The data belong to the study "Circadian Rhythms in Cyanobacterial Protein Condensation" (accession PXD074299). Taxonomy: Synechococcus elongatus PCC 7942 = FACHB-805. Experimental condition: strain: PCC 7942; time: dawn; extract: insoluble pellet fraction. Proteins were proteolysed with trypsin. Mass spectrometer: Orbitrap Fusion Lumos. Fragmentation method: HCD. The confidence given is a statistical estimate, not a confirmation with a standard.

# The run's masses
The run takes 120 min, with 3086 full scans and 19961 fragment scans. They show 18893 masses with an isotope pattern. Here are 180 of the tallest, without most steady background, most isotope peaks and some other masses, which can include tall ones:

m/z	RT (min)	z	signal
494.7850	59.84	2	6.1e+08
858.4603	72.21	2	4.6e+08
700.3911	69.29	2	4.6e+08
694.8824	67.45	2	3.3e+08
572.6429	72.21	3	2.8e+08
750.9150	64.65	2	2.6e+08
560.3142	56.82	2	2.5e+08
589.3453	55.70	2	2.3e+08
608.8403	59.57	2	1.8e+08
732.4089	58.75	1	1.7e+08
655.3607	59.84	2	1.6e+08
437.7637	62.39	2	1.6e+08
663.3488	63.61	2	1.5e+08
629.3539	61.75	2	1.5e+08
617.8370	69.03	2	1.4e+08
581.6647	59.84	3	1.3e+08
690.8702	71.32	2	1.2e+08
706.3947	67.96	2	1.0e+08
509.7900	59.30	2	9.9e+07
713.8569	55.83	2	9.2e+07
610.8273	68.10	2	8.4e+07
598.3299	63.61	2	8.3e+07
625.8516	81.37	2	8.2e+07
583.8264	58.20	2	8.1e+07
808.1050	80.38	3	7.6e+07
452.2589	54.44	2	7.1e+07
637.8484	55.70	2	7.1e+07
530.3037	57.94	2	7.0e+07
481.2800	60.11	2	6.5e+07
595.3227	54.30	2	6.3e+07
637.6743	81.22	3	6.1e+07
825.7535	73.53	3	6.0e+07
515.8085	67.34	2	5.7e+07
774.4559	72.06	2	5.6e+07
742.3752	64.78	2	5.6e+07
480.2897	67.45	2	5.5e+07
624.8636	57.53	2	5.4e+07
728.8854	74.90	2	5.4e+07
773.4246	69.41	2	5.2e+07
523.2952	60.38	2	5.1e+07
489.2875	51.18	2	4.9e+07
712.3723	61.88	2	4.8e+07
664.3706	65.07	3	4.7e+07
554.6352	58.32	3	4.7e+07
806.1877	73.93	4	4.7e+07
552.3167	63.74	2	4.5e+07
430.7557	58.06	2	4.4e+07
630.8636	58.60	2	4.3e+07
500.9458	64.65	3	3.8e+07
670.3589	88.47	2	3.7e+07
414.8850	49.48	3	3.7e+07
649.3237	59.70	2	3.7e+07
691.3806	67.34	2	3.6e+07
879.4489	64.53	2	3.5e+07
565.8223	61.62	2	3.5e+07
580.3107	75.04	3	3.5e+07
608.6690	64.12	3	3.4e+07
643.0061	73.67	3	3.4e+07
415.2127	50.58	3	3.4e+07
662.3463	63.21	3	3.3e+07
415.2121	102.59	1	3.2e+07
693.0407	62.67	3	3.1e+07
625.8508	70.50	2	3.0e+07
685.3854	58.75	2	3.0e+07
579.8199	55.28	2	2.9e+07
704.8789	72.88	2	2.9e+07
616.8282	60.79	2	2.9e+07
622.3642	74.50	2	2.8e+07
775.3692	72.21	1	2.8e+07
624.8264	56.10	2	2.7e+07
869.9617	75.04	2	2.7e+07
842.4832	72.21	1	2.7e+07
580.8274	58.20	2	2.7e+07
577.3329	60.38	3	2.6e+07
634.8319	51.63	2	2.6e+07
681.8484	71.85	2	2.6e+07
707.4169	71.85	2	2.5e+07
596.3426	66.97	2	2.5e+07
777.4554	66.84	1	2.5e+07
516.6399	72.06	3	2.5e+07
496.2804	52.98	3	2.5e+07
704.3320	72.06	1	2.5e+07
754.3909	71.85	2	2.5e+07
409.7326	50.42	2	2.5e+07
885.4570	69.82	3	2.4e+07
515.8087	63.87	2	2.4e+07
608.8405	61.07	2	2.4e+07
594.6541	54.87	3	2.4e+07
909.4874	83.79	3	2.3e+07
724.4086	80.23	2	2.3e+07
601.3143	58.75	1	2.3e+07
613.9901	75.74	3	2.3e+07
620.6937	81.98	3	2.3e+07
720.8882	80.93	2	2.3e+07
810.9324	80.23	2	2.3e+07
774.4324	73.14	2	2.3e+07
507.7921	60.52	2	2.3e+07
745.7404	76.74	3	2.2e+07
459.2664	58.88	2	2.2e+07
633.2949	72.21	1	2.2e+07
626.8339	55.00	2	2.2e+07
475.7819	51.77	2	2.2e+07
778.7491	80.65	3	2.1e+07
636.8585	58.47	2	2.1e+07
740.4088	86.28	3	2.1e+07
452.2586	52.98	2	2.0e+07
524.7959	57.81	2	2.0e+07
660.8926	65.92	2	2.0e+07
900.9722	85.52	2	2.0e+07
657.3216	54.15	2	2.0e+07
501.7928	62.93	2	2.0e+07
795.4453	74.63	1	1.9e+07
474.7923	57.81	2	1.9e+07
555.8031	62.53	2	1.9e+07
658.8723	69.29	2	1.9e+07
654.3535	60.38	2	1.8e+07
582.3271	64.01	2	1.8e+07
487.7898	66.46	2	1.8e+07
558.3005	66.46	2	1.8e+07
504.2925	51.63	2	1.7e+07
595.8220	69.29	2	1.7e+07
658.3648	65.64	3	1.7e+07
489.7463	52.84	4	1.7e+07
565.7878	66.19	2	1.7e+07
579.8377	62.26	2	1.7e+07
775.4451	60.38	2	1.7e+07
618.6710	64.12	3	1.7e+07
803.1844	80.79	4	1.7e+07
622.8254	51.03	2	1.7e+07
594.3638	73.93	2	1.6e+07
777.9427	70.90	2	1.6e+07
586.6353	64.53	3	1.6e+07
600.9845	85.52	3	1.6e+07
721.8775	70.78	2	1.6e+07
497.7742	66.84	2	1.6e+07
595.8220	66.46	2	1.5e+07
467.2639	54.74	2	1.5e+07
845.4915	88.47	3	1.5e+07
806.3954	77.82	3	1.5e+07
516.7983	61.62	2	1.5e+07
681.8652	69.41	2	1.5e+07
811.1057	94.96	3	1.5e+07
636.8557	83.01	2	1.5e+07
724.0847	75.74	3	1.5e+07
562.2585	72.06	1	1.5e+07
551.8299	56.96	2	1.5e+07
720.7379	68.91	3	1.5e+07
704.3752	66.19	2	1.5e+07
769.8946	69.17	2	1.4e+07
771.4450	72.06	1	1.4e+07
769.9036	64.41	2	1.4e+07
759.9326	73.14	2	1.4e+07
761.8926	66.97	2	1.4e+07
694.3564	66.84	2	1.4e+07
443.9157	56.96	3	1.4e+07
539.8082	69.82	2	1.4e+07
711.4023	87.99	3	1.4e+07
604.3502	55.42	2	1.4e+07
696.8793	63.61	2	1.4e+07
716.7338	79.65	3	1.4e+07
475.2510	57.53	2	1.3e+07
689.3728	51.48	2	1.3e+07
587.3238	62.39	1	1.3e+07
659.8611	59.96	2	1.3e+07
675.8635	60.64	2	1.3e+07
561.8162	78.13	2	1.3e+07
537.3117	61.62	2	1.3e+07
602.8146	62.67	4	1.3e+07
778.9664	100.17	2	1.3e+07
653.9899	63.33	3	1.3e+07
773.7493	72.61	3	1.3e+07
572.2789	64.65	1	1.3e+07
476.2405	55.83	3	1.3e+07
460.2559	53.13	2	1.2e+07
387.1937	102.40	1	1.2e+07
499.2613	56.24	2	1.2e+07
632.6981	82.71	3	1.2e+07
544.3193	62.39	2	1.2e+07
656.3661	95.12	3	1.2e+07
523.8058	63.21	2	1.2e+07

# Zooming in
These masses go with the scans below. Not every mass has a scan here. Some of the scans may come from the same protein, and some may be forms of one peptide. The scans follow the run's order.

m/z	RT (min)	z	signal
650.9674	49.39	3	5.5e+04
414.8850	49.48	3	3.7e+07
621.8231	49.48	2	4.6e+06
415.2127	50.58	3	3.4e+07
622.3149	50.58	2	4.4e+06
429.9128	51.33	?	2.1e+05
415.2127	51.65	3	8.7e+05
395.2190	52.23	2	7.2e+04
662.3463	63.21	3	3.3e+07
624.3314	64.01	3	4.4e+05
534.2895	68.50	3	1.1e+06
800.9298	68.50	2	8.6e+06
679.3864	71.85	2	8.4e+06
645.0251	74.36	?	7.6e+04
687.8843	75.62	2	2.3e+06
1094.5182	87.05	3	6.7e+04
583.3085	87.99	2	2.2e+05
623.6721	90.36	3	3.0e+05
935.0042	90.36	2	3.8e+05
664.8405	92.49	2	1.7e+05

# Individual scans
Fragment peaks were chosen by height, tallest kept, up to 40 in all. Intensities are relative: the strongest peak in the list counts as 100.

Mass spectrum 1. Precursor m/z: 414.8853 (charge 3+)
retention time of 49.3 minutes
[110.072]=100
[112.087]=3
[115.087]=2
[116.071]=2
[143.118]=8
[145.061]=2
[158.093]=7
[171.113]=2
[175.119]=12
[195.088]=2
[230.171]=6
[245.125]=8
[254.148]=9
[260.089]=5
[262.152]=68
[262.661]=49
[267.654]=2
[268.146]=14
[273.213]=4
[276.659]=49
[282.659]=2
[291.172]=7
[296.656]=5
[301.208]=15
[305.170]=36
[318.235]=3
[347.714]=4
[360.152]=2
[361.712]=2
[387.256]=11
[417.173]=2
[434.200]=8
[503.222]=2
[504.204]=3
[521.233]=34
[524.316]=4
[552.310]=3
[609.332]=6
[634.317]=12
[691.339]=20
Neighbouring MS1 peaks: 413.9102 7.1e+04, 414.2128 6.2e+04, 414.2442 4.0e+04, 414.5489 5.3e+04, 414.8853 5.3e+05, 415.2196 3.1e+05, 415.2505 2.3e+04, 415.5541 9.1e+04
Ion assignments: 175.119 y1+, 262.152 y2+, 434.200 y4+, 521.233 y5+, 634.317 y6+, 691.339 y7+, 301.208 b1+, 552.310 b3+, 276.659 b3++, 609.332 b4+, 305.170 b4++, 361.712 b5++, 158.093 y1-NH3+, 245.125 y2-NH3+, 360.152 y3-NH3+, 417.173 y4-NH3+, 503.222 y5-H2O+, 504.204 y5-NH3+, 267.654 b3-H2O++, 268.146 b3-NH3++, 296.656 b4-NH3++, 273.213 a1+, 387.256 a2+, 524.316 a3+, 143.118 internal-GL-CO, 145.061 internal-SG, 171.113 internal-GL, 195.088 internal-HG, 260.089 internal-SGD, 110.072 immonium H, 112.087 immonium R-NH3, 230.171 tag ion
Assignment: [TMT6plex]-ANHGLSGDSR (confident)
Protein: C-phycocyanin alpha subunit (cpcA1, P13530) (or a close relative)

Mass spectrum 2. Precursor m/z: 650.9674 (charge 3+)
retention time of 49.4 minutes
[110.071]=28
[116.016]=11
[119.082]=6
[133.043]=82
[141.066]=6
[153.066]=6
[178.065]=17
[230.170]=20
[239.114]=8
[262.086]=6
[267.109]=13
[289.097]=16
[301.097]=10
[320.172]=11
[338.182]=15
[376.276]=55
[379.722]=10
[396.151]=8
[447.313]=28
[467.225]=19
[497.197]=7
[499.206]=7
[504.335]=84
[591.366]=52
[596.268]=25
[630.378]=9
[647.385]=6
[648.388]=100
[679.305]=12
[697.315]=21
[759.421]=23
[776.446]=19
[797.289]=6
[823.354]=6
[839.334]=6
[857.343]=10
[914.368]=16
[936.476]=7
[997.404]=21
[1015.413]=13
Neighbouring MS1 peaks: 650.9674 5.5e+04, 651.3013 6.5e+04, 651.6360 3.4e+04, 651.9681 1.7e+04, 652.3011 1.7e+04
Ion assignments: 376.276 y1+, 447.313 y2+, 504.335 y3+, 591.366 y4+, 648.388 y5+, 776.446 y6+, 936.476 y7+, 338.182 b3+, 467.225 b4+, 596.268 b5+, 697.315 b6+, 857.343 b7+, 914.368 b8+, 1015.413 b9+, 630.378 y5-H2O+, 759.421 y6-NH3+, 379.722 y6-H2O++, 320.172 b3-H2O+, 679.305 b6-H2O+, 839.334 b7-H2O+, 997.404 b9-H2O+, 499.206 b9-H2O++, 239.114 internal-TH, 262.086 internal-TC[Carbamidomethyl], 267.109 internal-HE, 289.097 internal-C[Carbamidomethyl]Q, 396.151 internal-HEE, 497.197 internal-THEE, 110.071 immonium H, 133.043 immonium C(cam), 230.170 tag ion
Assignment: VTHEETC[Carbamidomethyl]GTC[Carbamidomethyl]QGSGAK[TMT6plex] (confident)
Protein: Chaperone protein DnaJ (dnaJ, Q5N0G1)

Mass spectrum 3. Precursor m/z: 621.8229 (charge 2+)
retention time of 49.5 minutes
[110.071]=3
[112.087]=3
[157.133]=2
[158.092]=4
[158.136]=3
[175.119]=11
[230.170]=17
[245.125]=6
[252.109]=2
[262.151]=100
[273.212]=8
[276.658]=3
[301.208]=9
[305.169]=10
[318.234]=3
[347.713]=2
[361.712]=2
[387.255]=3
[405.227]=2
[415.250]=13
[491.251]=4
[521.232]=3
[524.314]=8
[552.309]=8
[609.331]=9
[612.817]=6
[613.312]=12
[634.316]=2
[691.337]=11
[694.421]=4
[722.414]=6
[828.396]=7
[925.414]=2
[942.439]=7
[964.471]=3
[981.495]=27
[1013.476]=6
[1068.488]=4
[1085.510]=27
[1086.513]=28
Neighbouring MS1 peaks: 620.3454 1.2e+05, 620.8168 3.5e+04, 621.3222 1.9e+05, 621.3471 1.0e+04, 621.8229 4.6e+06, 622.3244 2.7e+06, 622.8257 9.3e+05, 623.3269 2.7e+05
The same neutral mass as scan 1, at another charge and at about the same time. Shared peaks include scan 1's b3+, b4+, b5++, y1+, y2+, y5+, y6+ and y7+.
Ion assignments: 175.119 y1+, 262.151 y2+, 521.232 y5+, 634.316 y6+, 691.337 y7+, 828.396 y8+, 942.439 y9+, 301.208 b1+, 415.250 b2+, 552.309 b3+, 609.331 b4+, 722.414 b5+, 361.712 b5++, 405.227 b6++, 981.495 b8+, 491.251 b8++, 158.092 y1-NH3+, 245.125 y2-NH3+, 925.414 y9-NH3+, 964.471 b8-NH3+, 273.212 a1+, 387.255 a2+, 524.314 a3+, 694.421 a5+, 612.817 prec-H2O++, 613.312 prec-NH3++, 252.109 internal-NH, 110.071 immonium H, 112.087 immonium R-NH3, 230.170 tag ion
Assignment: [TMT6plex]-ANHGLSGDSR (confident)
Protein: C-phycocyanin alpha subunit (cpcA1, P13530) (or a close relative)

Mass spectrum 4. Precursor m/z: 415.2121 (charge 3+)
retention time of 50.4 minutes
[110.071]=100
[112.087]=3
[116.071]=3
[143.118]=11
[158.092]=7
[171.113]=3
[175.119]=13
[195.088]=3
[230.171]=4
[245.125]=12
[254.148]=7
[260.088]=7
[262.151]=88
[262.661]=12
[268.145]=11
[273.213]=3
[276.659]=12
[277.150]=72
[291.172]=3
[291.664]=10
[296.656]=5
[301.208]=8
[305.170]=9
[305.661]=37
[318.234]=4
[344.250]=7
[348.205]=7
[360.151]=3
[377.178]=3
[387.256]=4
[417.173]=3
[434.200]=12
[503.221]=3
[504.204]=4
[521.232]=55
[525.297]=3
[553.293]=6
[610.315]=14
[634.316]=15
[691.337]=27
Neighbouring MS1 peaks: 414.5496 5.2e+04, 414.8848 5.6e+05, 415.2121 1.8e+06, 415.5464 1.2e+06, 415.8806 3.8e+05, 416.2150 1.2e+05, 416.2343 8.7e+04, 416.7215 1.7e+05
Against scan 1, the neutral mass is about 0.98 Da heavier. Recurring here: that scan's b1+, y1+, y2+, y4+, y5+, y6+ and y7+. Moved by the same mass, divided by the ion's charge: that scan's b3+ to 553.293, b3++ to 277.150, b4+ to 610.315, b4++ to 305.661.
Ion assignments: 175.119 y1+, 262.151 y2+, 377.178 y3+, 434.200 y4+, 521.232 y5+, 634.316 y6+, 691.337 y7+, 301.208 b1+, 553.293 b3+, 277.150 b3++, 610.315 b4+, 305.661 b4++, 158.092 y1-NH3+, 245.125 y2-NH3+, 360.151 y3-NH3+, 417.173 y4-NH3+, 503.221 y5-H2O+, 504.204 y5-NH3+, 268.145 b3-H2O++, 296.656 b4-H2O++, 273.213 a1+, 525.297 a3+, 143.118 internal-GL-CO, 171.113 internal-GL, 195.088 internal-HG, 260.088 internal-SGD, 110.071 immonium H, 112.087 immonium R-NH3, 230.171 tag ion
Assignment: [TMT6plex]-AN[Deamidated]HGLSGDSR (confident)
Protein: C-phycocyanin alpha subunit (cpcA1, P13530) (or a close relative)

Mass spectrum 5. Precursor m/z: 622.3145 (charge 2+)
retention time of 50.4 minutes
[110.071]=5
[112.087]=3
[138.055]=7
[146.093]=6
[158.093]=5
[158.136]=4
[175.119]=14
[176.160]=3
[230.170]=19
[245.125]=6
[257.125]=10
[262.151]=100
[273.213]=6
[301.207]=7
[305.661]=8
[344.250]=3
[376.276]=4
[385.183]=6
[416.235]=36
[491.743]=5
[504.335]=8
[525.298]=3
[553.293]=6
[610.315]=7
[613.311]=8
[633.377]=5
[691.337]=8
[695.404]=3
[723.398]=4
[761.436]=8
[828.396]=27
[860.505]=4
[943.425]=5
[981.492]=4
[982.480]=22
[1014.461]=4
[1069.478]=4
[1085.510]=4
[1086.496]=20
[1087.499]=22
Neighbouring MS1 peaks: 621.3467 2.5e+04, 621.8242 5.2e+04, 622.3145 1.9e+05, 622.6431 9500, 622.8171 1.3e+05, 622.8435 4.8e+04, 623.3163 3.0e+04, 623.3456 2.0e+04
The same neutral mass as scan 4, in a different charge state and at about the same time. The peaks in common include scan 4's b1+, b3+, b4+, y1+, y2+ and y7+.
Ion assignments: 175.119 y1+, 262.151 y2+, 691.337 y7+, 828.396 y8+, 943.425 y9+, 301.207 b1+, 416.235 b2+, 553.293 b3+, 610.315 b4+, 723.398 b5+, 982.480 b8+, 491.743 b8++, 158.093 y1-NH3+, 245.125 y2-NH3+, 273.213 a1+, 525.298 a3+, 695.404 a5+, 613.311 prec-H2O++, 110.071 immonium H, 112.087 immonium R-NH3, 230.170 tag ion
Assignment: [TMT6plex]-AN[Deamidated]HGLSGDSR (confident)
Protein: C-phycocyanin alpha subunit (cpcA1, P13530) (or a close relative)

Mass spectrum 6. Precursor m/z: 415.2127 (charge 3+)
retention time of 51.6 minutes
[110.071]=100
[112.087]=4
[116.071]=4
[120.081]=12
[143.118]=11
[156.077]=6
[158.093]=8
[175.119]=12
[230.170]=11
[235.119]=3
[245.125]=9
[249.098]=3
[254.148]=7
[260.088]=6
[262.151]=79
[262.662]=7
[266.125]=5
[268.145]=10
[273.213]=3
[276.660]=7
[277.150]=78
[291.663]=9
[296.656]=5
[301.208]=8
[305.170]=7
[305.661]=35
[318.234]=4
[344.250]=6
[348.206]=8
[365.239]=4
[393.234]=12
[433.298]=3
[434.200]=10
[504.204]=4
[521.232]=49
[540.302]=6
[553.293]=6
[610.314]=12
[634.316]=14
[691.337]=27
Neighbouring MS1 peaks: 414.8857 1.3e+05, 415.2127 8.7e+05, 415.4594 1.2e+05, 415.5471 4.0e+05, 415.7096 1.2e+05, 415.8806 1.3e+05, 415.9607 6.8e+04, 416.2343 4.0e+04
Same precursor as scan 4. The peaks in common include scan 4's b4+, b4++, y1+, y2+, y4+, y5+, y6+ and y7+.
Ion assignments: 175.119 y1+, 262.151 y2+, 434.200 y4+, 521.232 y5+, 634.316 y6+, 691.337 y7+, 301.208 b1+, 553.293 b3+, 277.150 b3++, 610.314 b4+, 305.661 b4++, 158.093 y1-NH3+, 245.125 y2-NH3+, 504.204 y5-NH3+, 268.145 b3-H2O++, 296.656 b4-H2O++, 273.213 a1+, 260.088 internal-SGD, 110.071 immonium H, 112.087 immonium R-NH3, 230.170 tag ion
Assignment: [TMT6plex]-AN[Deamidated]HGLSGDSR (confident)
Protein: C-phycocyanin alpha subunit (cpcA1, P13530) (or a close relative)

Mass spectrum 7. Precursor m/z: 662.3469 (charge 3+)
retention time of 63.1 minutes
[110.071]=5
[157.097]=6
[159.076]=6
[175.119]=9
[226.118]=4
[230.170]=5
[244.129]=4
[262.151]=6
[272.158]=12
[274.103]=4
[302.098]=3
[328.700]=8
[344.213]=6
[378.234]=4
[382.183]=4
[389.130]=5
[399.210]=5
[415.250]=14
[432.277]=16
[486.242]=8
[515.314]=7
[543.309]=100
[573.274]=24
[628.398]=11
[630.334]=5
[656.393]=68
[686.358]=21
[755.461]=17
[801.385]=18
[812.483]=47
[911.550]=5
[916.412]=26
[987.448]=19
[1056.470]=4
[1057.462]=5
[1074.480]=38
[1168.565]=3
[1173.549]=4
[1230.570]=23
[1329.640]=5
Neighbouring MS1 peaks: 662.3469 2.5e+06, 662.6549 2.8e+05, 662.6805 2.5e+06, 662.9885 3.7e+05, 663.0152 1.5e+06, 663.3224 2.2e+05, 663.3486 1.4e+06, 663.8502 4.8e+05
Ion assignments: 175.119 y1+, 262.151 y2+, 399.210 y3+, 486.242 y4+, 573.274 y5+, 686.358 y6+, 801.385 y7+, 916.412 y8+, 987.448 y9+, 1074.480 y10+, 1173.549 y11+, 1230.570 y12+, 1329.640 y13+, 344.213 b1+, 415.250 b2+, 543.309 b3+, 656.393 b4+, 755.461 b5+, 812.483 b6+, 911.550 b7+, 382.183 y3-NH3+, 1056.470 y10-H2O+, 1057.462 y10-NH3+, 515.314 a3+, 628.398 a4+, 157.097 internal-VG, 159.076 internal-SA, 226.118 internal-GVS-H2O, 244.129 internal-GVS, 274.103 internal-SAD, 302.098 internal-ADD, 389.130 internal-SADD, 110.071 immonium H, 230.170 tag ion
Assignment: [TMT6plex]-NAQIVGVSADDLSSHSR (confident)
Protein: thioredoxin-dependent peroxiredoxin (Synpcc7942_0642, Q31QJ5)

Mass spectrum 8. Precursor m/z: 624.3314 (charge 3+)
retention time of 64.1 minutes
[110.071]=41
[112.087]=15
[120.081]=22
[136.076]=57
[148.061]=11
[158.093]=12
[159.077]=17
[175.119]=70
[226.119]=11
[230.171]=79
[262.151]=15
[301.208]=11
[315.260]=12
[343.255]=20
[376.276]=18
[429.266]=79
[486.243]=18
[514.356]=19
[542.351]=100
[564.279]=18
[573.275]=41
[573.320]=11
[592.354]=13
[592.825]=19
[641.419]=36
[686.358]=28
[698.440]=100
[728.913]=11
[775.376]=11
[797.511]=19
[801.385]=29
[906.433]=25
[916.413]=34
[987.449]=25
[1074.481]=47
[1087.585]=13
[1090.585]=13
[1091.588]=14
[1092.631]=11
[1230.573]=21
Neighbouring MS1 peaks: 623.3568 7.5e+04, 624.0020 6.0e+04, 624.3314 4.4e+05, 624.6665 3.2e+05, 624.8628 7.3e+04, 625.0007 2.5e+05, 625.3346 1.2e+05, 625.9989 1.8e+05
Relative to scan 7, this peptide measures about 114.05 Da lighter. The peaks in common include that scan's y4+, y5+, y6+, y7+, y8+, y9+, y10+ and y12+. Moved by the same mass: that scan's b2+ to 301.208 (b1+ here), b3+ to 429.266 (b2+ here), b4+ to 542.351 (b3+ here), b5+ to 641.419 (b4+ here), b6+ to 698.440 (b5+ here).
Ion assignments: 175.119 y1+, 262.151 y2+, 486.243 y4+, 573.275 y5+, 686.358 y6+, 801.385 y7+, 916.413 y8+, 987.449 y9+, 1074.481 y10+, 1230.573 y12+, 301.208 b1+, 429.266 b2+, 542.351 b3+, 641.419 b4+, 698.440 b5+, 797.511 b6+, 158.093 y1-NH3+, 514.356 a3+, 159.077 internal-SA, 110.071 immonium H, 112.087 immonium R-NH3, 230.171 tag ion
Assignment: [TMT6plex]-AQIVGVSADDLSSHSR (confident)
Protein: thioredoxin-dependent peroxiredoxin (Synpcc7942_0642, Q31QJ5)

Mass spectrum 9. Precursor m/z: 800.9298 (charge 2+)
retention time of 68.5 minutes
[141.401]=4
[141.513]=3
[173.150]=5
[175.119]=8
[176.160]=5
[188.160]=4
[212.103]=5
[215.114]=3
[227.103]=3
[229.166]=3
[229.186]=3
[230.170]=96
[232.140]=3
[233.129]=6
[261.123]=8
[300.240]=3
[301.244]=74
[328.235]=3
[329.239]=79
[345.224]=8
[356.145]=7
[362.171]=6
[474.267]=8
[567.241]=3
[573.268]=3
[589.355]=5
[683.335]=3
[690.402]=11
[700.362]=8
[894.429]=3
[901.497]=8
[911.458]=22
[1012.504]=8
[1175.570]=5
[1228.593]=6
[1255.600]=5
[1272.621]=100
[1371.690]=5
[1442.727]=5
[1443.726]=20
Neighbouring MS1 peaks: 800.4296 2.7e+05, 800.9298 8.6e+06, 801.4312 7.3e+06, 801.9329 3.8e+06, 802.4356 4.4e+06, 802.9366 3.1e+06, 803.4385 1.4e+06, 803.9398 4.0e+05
Ion assignments: 175.119 y1+, 232.140 y2+, 345.224 y3+, 474.267 y4+, 700.362 y6+, 911.458 y8+, 1012.504 y9+, 1175.570 y10+, 1272.621 y11+, 329.239 b1+, 589.355 b3+, 690.402 b4+, 901.497 b6+, 215.114 y2-NH3+, 683.335 y6-NH3+, 894.429 y8-NH3+, 1255.600 y11-NH3+, 301.244 a1+, 212.103 internal-PN, 227.103 internal-PE, 233.129 internal-PY-CO, 261.123 internal-PY, 356.145 internal-PEE, 362.171 internal-PYT, 567.241 internal-PNPEE, 573.268 internal-PYTPN, 230.170 tag ion
Assignment: [TMT6plex]-VPYTPNPEELGR (confident)
Protein: ATPase (Synpcc7942_2071, Q31LG8)

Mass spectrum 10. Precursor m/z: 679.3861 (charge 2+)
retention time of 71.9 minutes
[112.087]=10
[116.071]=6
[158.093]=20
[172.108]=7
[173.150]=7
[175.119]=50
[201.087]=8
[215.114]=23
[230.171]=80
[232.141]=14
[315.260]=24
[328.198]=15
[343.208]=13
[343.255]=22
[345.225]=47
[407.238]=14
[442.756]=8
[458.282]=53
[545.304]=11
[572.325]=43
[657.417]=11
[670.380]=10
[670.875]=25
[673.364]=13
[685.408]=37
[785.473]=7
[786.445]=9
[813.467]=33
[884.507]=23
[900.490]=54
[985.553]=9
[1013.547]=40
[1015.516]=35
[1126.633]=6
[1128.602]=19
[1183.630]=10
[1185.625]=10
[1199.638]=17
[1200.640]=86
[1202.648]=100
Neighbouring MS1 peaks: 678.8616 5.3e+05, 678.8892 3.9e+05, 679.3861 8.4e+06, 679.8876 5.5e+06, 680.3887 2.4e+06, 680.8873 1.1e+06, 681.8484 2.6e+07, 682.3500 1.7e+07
Ion assignments: 175.119 y1+, 232.141 y2+, 345.225 y3+, 545.304 y5+, 673.364 y6+, 786.445 y7+, 900.490 y8+, 1015.516 y9+, 343.255 b1+, 458.282 b2+, 572.325 b3+, 685.408 b4+, 813.467 b5+, 884.507 b6+, 1013.547 b7+, 1126.633 b8+, 158.093 y1-NH3+, 215.114 y2-NH3+, 328.198 y3-NH3+, 315.260 a1+, 657.417 a4+, 785.473 a5+, 985.553 a7+, 670.380 prec-H2O++, 670.875 prec-NH3++, 201.087 internal-AE, 112.087 immonium R-NH3, 230.171 tag ion
Assignment: [TMT6plex]-LDNLQAELGR (confident)
Protein: Long-chain acyl-[acyl-carrier-protein] reductase (Synpcc7942_1594, Q54765)

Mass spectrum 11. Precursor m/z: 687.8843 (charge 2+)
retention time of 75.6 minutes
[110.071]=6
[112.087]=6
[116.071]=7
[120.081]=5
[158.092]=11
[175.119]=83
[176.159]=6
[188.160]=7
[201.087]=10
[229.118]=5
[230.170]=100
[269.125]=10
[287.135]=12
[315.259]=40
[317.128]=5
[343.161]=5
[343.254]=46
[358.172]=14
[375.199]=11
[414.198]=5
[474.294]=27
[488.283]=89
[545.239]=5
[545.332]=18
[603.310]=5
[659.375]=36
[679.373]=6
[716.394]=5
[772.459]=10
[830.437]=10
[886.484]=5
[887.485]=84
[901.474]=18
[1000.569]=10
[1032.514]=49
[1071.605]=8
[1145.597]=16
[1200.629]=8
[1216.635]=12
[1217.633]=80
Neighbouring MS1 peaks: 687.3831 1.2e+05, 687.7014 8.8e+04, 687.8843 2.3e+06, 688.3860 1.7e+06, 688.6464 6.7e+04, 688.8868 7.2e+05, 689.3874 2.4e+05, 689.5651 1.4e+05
Ion assignments: 175.119 y1+, 375.199 y3+, 488.283 y4+, 603.310 y5+, 716.394 y6+, 830.437 y7+, 901.474 y8+, 1032.514 y9+, 343.254 b1+, 474.294 b2+, 545.332 b3+, 659.375 b4+, 772.459 b5+, 887.485 b6+, 1000.569 b7+, 1071.605 b8+, 158.092 y1-NH3+, 287.135 y2-NH3+, 358.172 y3-NH3+, 315.259 a1+, 679.373 prec-NH3++, 201.087 internal-AE, 229.118 internal-LD, 317.128 internal-MAN, 343.161 internal-NLD, 414.198 internal-ANLD, 112.087 immonium R-NH3, 230.170 tag ion
Assignment: [TMT6plex]-IMANLDIAER (confident)
Protein: ATPase (Synpcc7942_2071, Q31LG8)

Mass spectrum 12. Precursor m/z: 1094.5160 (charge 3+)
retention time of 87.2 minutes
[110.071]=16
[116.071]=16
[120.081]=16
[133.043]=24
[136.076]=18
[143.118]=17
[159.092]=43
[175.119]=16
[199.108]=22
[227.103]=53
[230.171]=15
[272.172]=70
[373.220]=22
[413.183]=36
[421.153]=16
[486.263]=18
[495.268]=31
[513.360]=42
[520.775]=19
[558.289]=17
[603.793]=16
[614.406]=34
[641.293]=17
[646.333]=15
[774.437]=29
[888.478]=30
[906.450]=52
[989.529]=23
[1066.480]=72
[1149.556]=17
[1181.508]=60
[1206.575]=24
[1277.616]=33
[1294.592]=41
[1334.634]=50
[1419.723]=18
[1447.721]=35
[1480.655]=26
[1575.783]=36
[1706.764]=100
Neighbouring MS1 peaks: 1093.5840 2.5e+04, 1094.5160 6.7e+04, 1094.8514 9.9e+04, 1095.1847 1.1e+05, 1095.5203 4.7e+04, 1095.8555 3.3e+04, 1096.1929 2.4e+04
Ion assignments: 175.119 y1+, 272.172 y2+, 373.220 y3+, 646.333 y5+, 906.450 y7+, 1066.480 y8+, 1181.508 y9+, 1294.592 y10+, 1706.764 y13+, 513.360 b3+, 614.406 b4+, 774.437 b5+, 888.478 b6+, 989.529 b7+, 1149.556 b8+, 1206.575 b9+, 1277.616 b10+, 1334.634 b11+, 1447.721 b12+, 1575.783 b13+, 1419.723 a12+, 199.108 internal-TP, 227.103 internal-PE, 413.183 internal-PEW, 421.153 internal-C[Carbamidomethyl]PY, 641.293 internal-PEWLD, 133.043 immonium C(cam), 136.076 immonium Y, 159.092 immonium W, 230.171 tag ion
Assignment: [TMT6plex]-LGLTC[Carbamidomethyl]NTC[Carbamidomethyl]GAGLQPEWLDC[Carbamidomethyl]PYC[Carbamidomethyl]LTPR (confident)
Protein: ATPase (Synpcc7942_2071, Q31LG8)

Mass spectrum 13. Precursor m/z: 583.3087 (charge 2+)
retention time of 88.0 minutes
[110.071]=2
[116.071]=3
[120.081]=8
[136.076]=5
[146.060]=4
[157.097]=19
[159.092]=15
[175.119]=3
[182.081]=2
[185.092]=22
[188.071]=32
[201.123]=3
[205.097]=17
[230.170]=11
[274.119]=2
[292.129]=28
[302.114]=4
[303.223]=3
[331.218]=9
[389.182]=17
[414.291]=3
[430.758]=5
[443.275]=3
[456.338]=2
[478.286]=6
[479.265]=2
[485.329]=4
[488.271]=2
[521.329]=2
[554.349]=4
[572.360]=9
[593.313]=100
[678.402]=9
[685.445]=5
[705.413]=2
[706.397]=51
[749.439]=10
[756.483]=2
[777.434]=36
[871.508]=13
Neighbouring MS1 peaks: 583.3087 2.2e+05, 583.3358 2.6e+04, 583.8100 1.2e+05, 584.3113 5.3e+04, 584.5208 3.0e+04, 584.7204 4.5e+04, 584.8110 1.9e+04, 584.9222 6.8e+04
Ion assignments: 205.097 y1+, 292.129 y2+, 389.182 y3+, 331.218 b1+, 478.286 b2+, 593.313 b3+, 706.397 b4+, 777.434 b5+, 274.119 y2-H2O+, 303.223 a1+, 678.402 a4+, 749.439 a5+, 157.097 internal-PS-CO, 185.092 internal-PS, 120.081 immonium F, 159.092 immonium W, 230.170 tag ion
Assignment: [TMT6plex]-TFDLAPSW (confident)
Protein: C-phycocyanin alpha subunit (cpcA1, P13530) (or a close relative)

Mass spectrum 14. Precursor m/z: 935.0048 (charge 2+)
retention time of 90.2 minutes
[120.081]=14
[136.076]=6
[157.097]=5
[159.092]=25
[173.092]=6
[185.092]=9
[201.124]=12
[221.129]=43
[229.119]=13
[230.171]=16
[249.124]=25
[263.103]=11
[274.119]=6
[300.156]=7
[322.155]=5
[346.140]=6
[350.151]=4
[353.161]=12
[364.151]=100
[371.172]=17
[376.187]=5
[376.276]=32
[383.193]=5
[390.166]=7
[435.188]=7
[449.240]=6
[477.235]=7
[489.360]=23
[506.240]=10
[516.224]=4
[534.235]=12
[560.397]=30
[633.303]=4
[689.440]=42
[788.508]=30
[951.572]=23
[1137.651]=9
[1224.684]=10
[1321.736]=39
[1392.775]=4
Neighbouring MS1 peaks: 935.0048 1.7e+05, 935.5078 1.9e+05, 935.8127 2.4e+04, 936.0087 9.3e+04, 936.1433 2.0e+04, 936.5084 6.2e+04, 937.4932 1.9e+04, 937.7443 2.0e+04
Ion assignments: 376.276 y1+, 489.360 y2+, 560.397 y3+, 689.440 y4+, 788.508 y5+, 951.572 y6+, 1137.651 y7+, 1224.684 y8+, 1321.736 y9+, 1392.775 y10+, 249.124 b2+, 364.151 b3+, 477.235 b4+, 346.140 b3-H2O+, 221.129 a2+, 449.240 a4+, 157.097 internal-PS-CO, 185.092 internal-PS, 201.124 internal-DL-CO, 229.119 internal-DL, 263.103 internal-FD, 274.119 internal-SW, 300.156 internal-DLA, 322.155 internal-WY-CO, 350.151 internal-WY, 353.161 internal-PSW-H2O, 371.172 internal-PSW, 376.187 internal-FDL, 534.235 internal-PSWY, 633.303 internal-PSWYV, 120.081 immonium F, 136.076 immonium Y, 159.092 immonium W, 230.171 tag ion
Assignment: TFDLAPSWYVEALK[TMT6plex] (confident)
Protein: C-phycocyanin alpha subunit (cpcA1, P13530) (or a close relative)

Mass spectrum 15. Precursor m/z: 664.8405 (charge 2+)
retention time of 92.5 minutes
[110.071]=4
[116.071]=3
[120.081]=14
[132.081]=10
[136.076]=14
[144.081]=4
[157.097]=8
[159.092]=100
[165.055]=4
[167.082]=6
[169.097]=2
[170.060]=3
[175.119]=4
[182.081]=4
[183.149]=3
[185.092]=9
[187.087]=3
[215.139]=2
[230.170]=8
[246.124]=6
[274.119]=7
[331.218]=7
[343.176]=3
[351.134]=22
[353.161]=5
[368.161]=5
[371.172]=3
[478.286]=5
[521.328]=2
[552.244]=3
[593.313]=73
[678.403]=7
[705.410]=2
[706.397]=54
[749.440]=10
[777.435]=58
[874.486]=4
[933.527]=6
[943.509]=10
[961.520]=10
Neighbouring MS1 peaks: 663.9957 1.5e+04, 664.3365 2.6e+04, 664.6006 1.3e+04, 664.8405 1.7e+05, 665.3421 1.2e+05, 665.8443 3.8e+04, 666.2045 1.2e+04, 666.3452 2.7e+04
Against scan 13, the neutral mass is about 163.06 Da heavier. Recurring here: scan 13's b1+, b2+, b3+, b4+ and b5+. Shifted by that mass: scan 13's y1+ to 368.161 (y2+ here), y3+ to 552.244 (y4+ here).
Ion assignments: 182.081 y1+, 368.161 y2+, 552.244 y4+, 331.218 b1+, 478.286 b2+, 593.313 b3+, 706.397 b4+, 777.435 b5+, 874.486 b6+, 961.520 b7+, 943.509 b7-H2O+, 678.403 a4+, 749.440 a5+, 933.527 a7+, 157.097 internal-PS-CO, 167.082 internal-PS-H2O, 169.097 internal-AP, 185.092 internal-PS, 246.124 internal-SW-CO, 274.119 internal-SW, 353.161 internal-PSW-H2O, 371.172 internal-PSW, 120.081 immonium F, 136.076 immonium Y, 159.092 immonium W, 230.170 tag ion
Assignment: [TMT6plex]-TFDLAPSWY (confident)
Protein: C-phycocyanin alpha subunit (cpcA1, P13530) (or a close relative)

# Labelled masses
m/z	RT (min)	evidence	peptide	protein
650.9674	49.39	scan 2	VTHEETC[Carbamidomethyl]GTC[Carbamidomethyl]QGSGAK[TMT6plex]	dnaJ
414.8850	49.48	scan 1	[TMT6plex]-ANHGLSGDSR	cpcA1 (or a close relative)
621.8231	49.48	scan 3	[TMT6plex]-ANHGLSGDSR	cpcA1 (or a close relative)
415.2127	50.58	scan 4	[TMT6plex]-AN[Deamidated]HGLSGDSR	cpcA1 (or a close relative)
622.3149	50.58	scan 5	[TMT6plex]-AN[Deamidated]HGLSGDSR	cpcA1 (or a close relative)
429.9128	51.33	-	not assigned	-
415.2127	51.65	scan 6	[TMT6plex]-AN[Deamidated]HGLSGDSR	cpcA1 (or a close relative)
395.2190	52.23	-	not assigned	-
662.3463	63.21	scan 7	[TMT6plex]-NAQIVGVSADDLSSHSR	thioredoxin-dependent peroxiredoxin (Q31QJ5)
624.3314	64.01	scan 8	[TMT6plex]-AQIVGVSADDLSSHSR	thioredoxin-dependent peroxiredoxin (Q31QJ5)
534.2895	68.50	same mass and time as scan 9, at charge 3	[TMT6plex]-VPYTPNPEELGR	ATPase (Q31LG8)
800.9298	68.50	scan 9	[TMT6plex]-VPYTPNPEELGR	ATPase (Q31LG8)
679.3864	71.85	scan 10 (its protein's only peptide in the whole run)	[TMT6plex]-LDNLQAELGR	Synpcc7942_1594 (rests on one peptide)
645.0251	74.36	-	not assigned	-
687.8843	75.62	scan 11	[TMT6plex]-IMANLDIAER	ATPase (Q31LG8)
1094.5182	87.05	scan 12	[TMT6plex]-LGLTC[Carbamidomethyl]NTC[Carbamidomethyl]GAGLQPEWLDC[Carbamidomethyl]PYC[Carbamidomethyl]LTPR	ATPase (Q31LG8)
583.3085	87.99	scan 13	[TMT6plex]-TFDLAPSW	cpcA1 (or a close relative)
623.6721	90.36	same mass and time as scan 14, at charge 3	TFDLAPSWYVEALK[TMT6plex]	cpcA1 (or a close relative)
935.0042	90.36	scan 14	TFDLAPSWYVEALK[TMT6plex]	cpcA1 (or a close relative)
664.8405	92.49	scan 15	[TMT6plex]-TFDLAPSWY	cpcA1 (or a close relative)

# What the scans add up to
- Scans 1, 3, 4, 5, 6, 13, 14 and 15: 4 peptides of C-phycocyanin alpha subunit (cpcA1, P13530). These scans cover residues 122-135 and 139-148 of its 163 residues. Each could also come from a close relative.
- Scans 7 and 8: 2 peptides of thioredoxin-dependent peroxiredoxin (Synpcc7942_0642, Q31QJ5). These scans cover residues 95-111 of its 181 residues.
- Scans 9, 11 and 12: 3 peptides of ATPase (Synpcc7942_2071, Q31LG8). These scans cover residues 285-294, 506-517 and 638-663 of its 666 residues.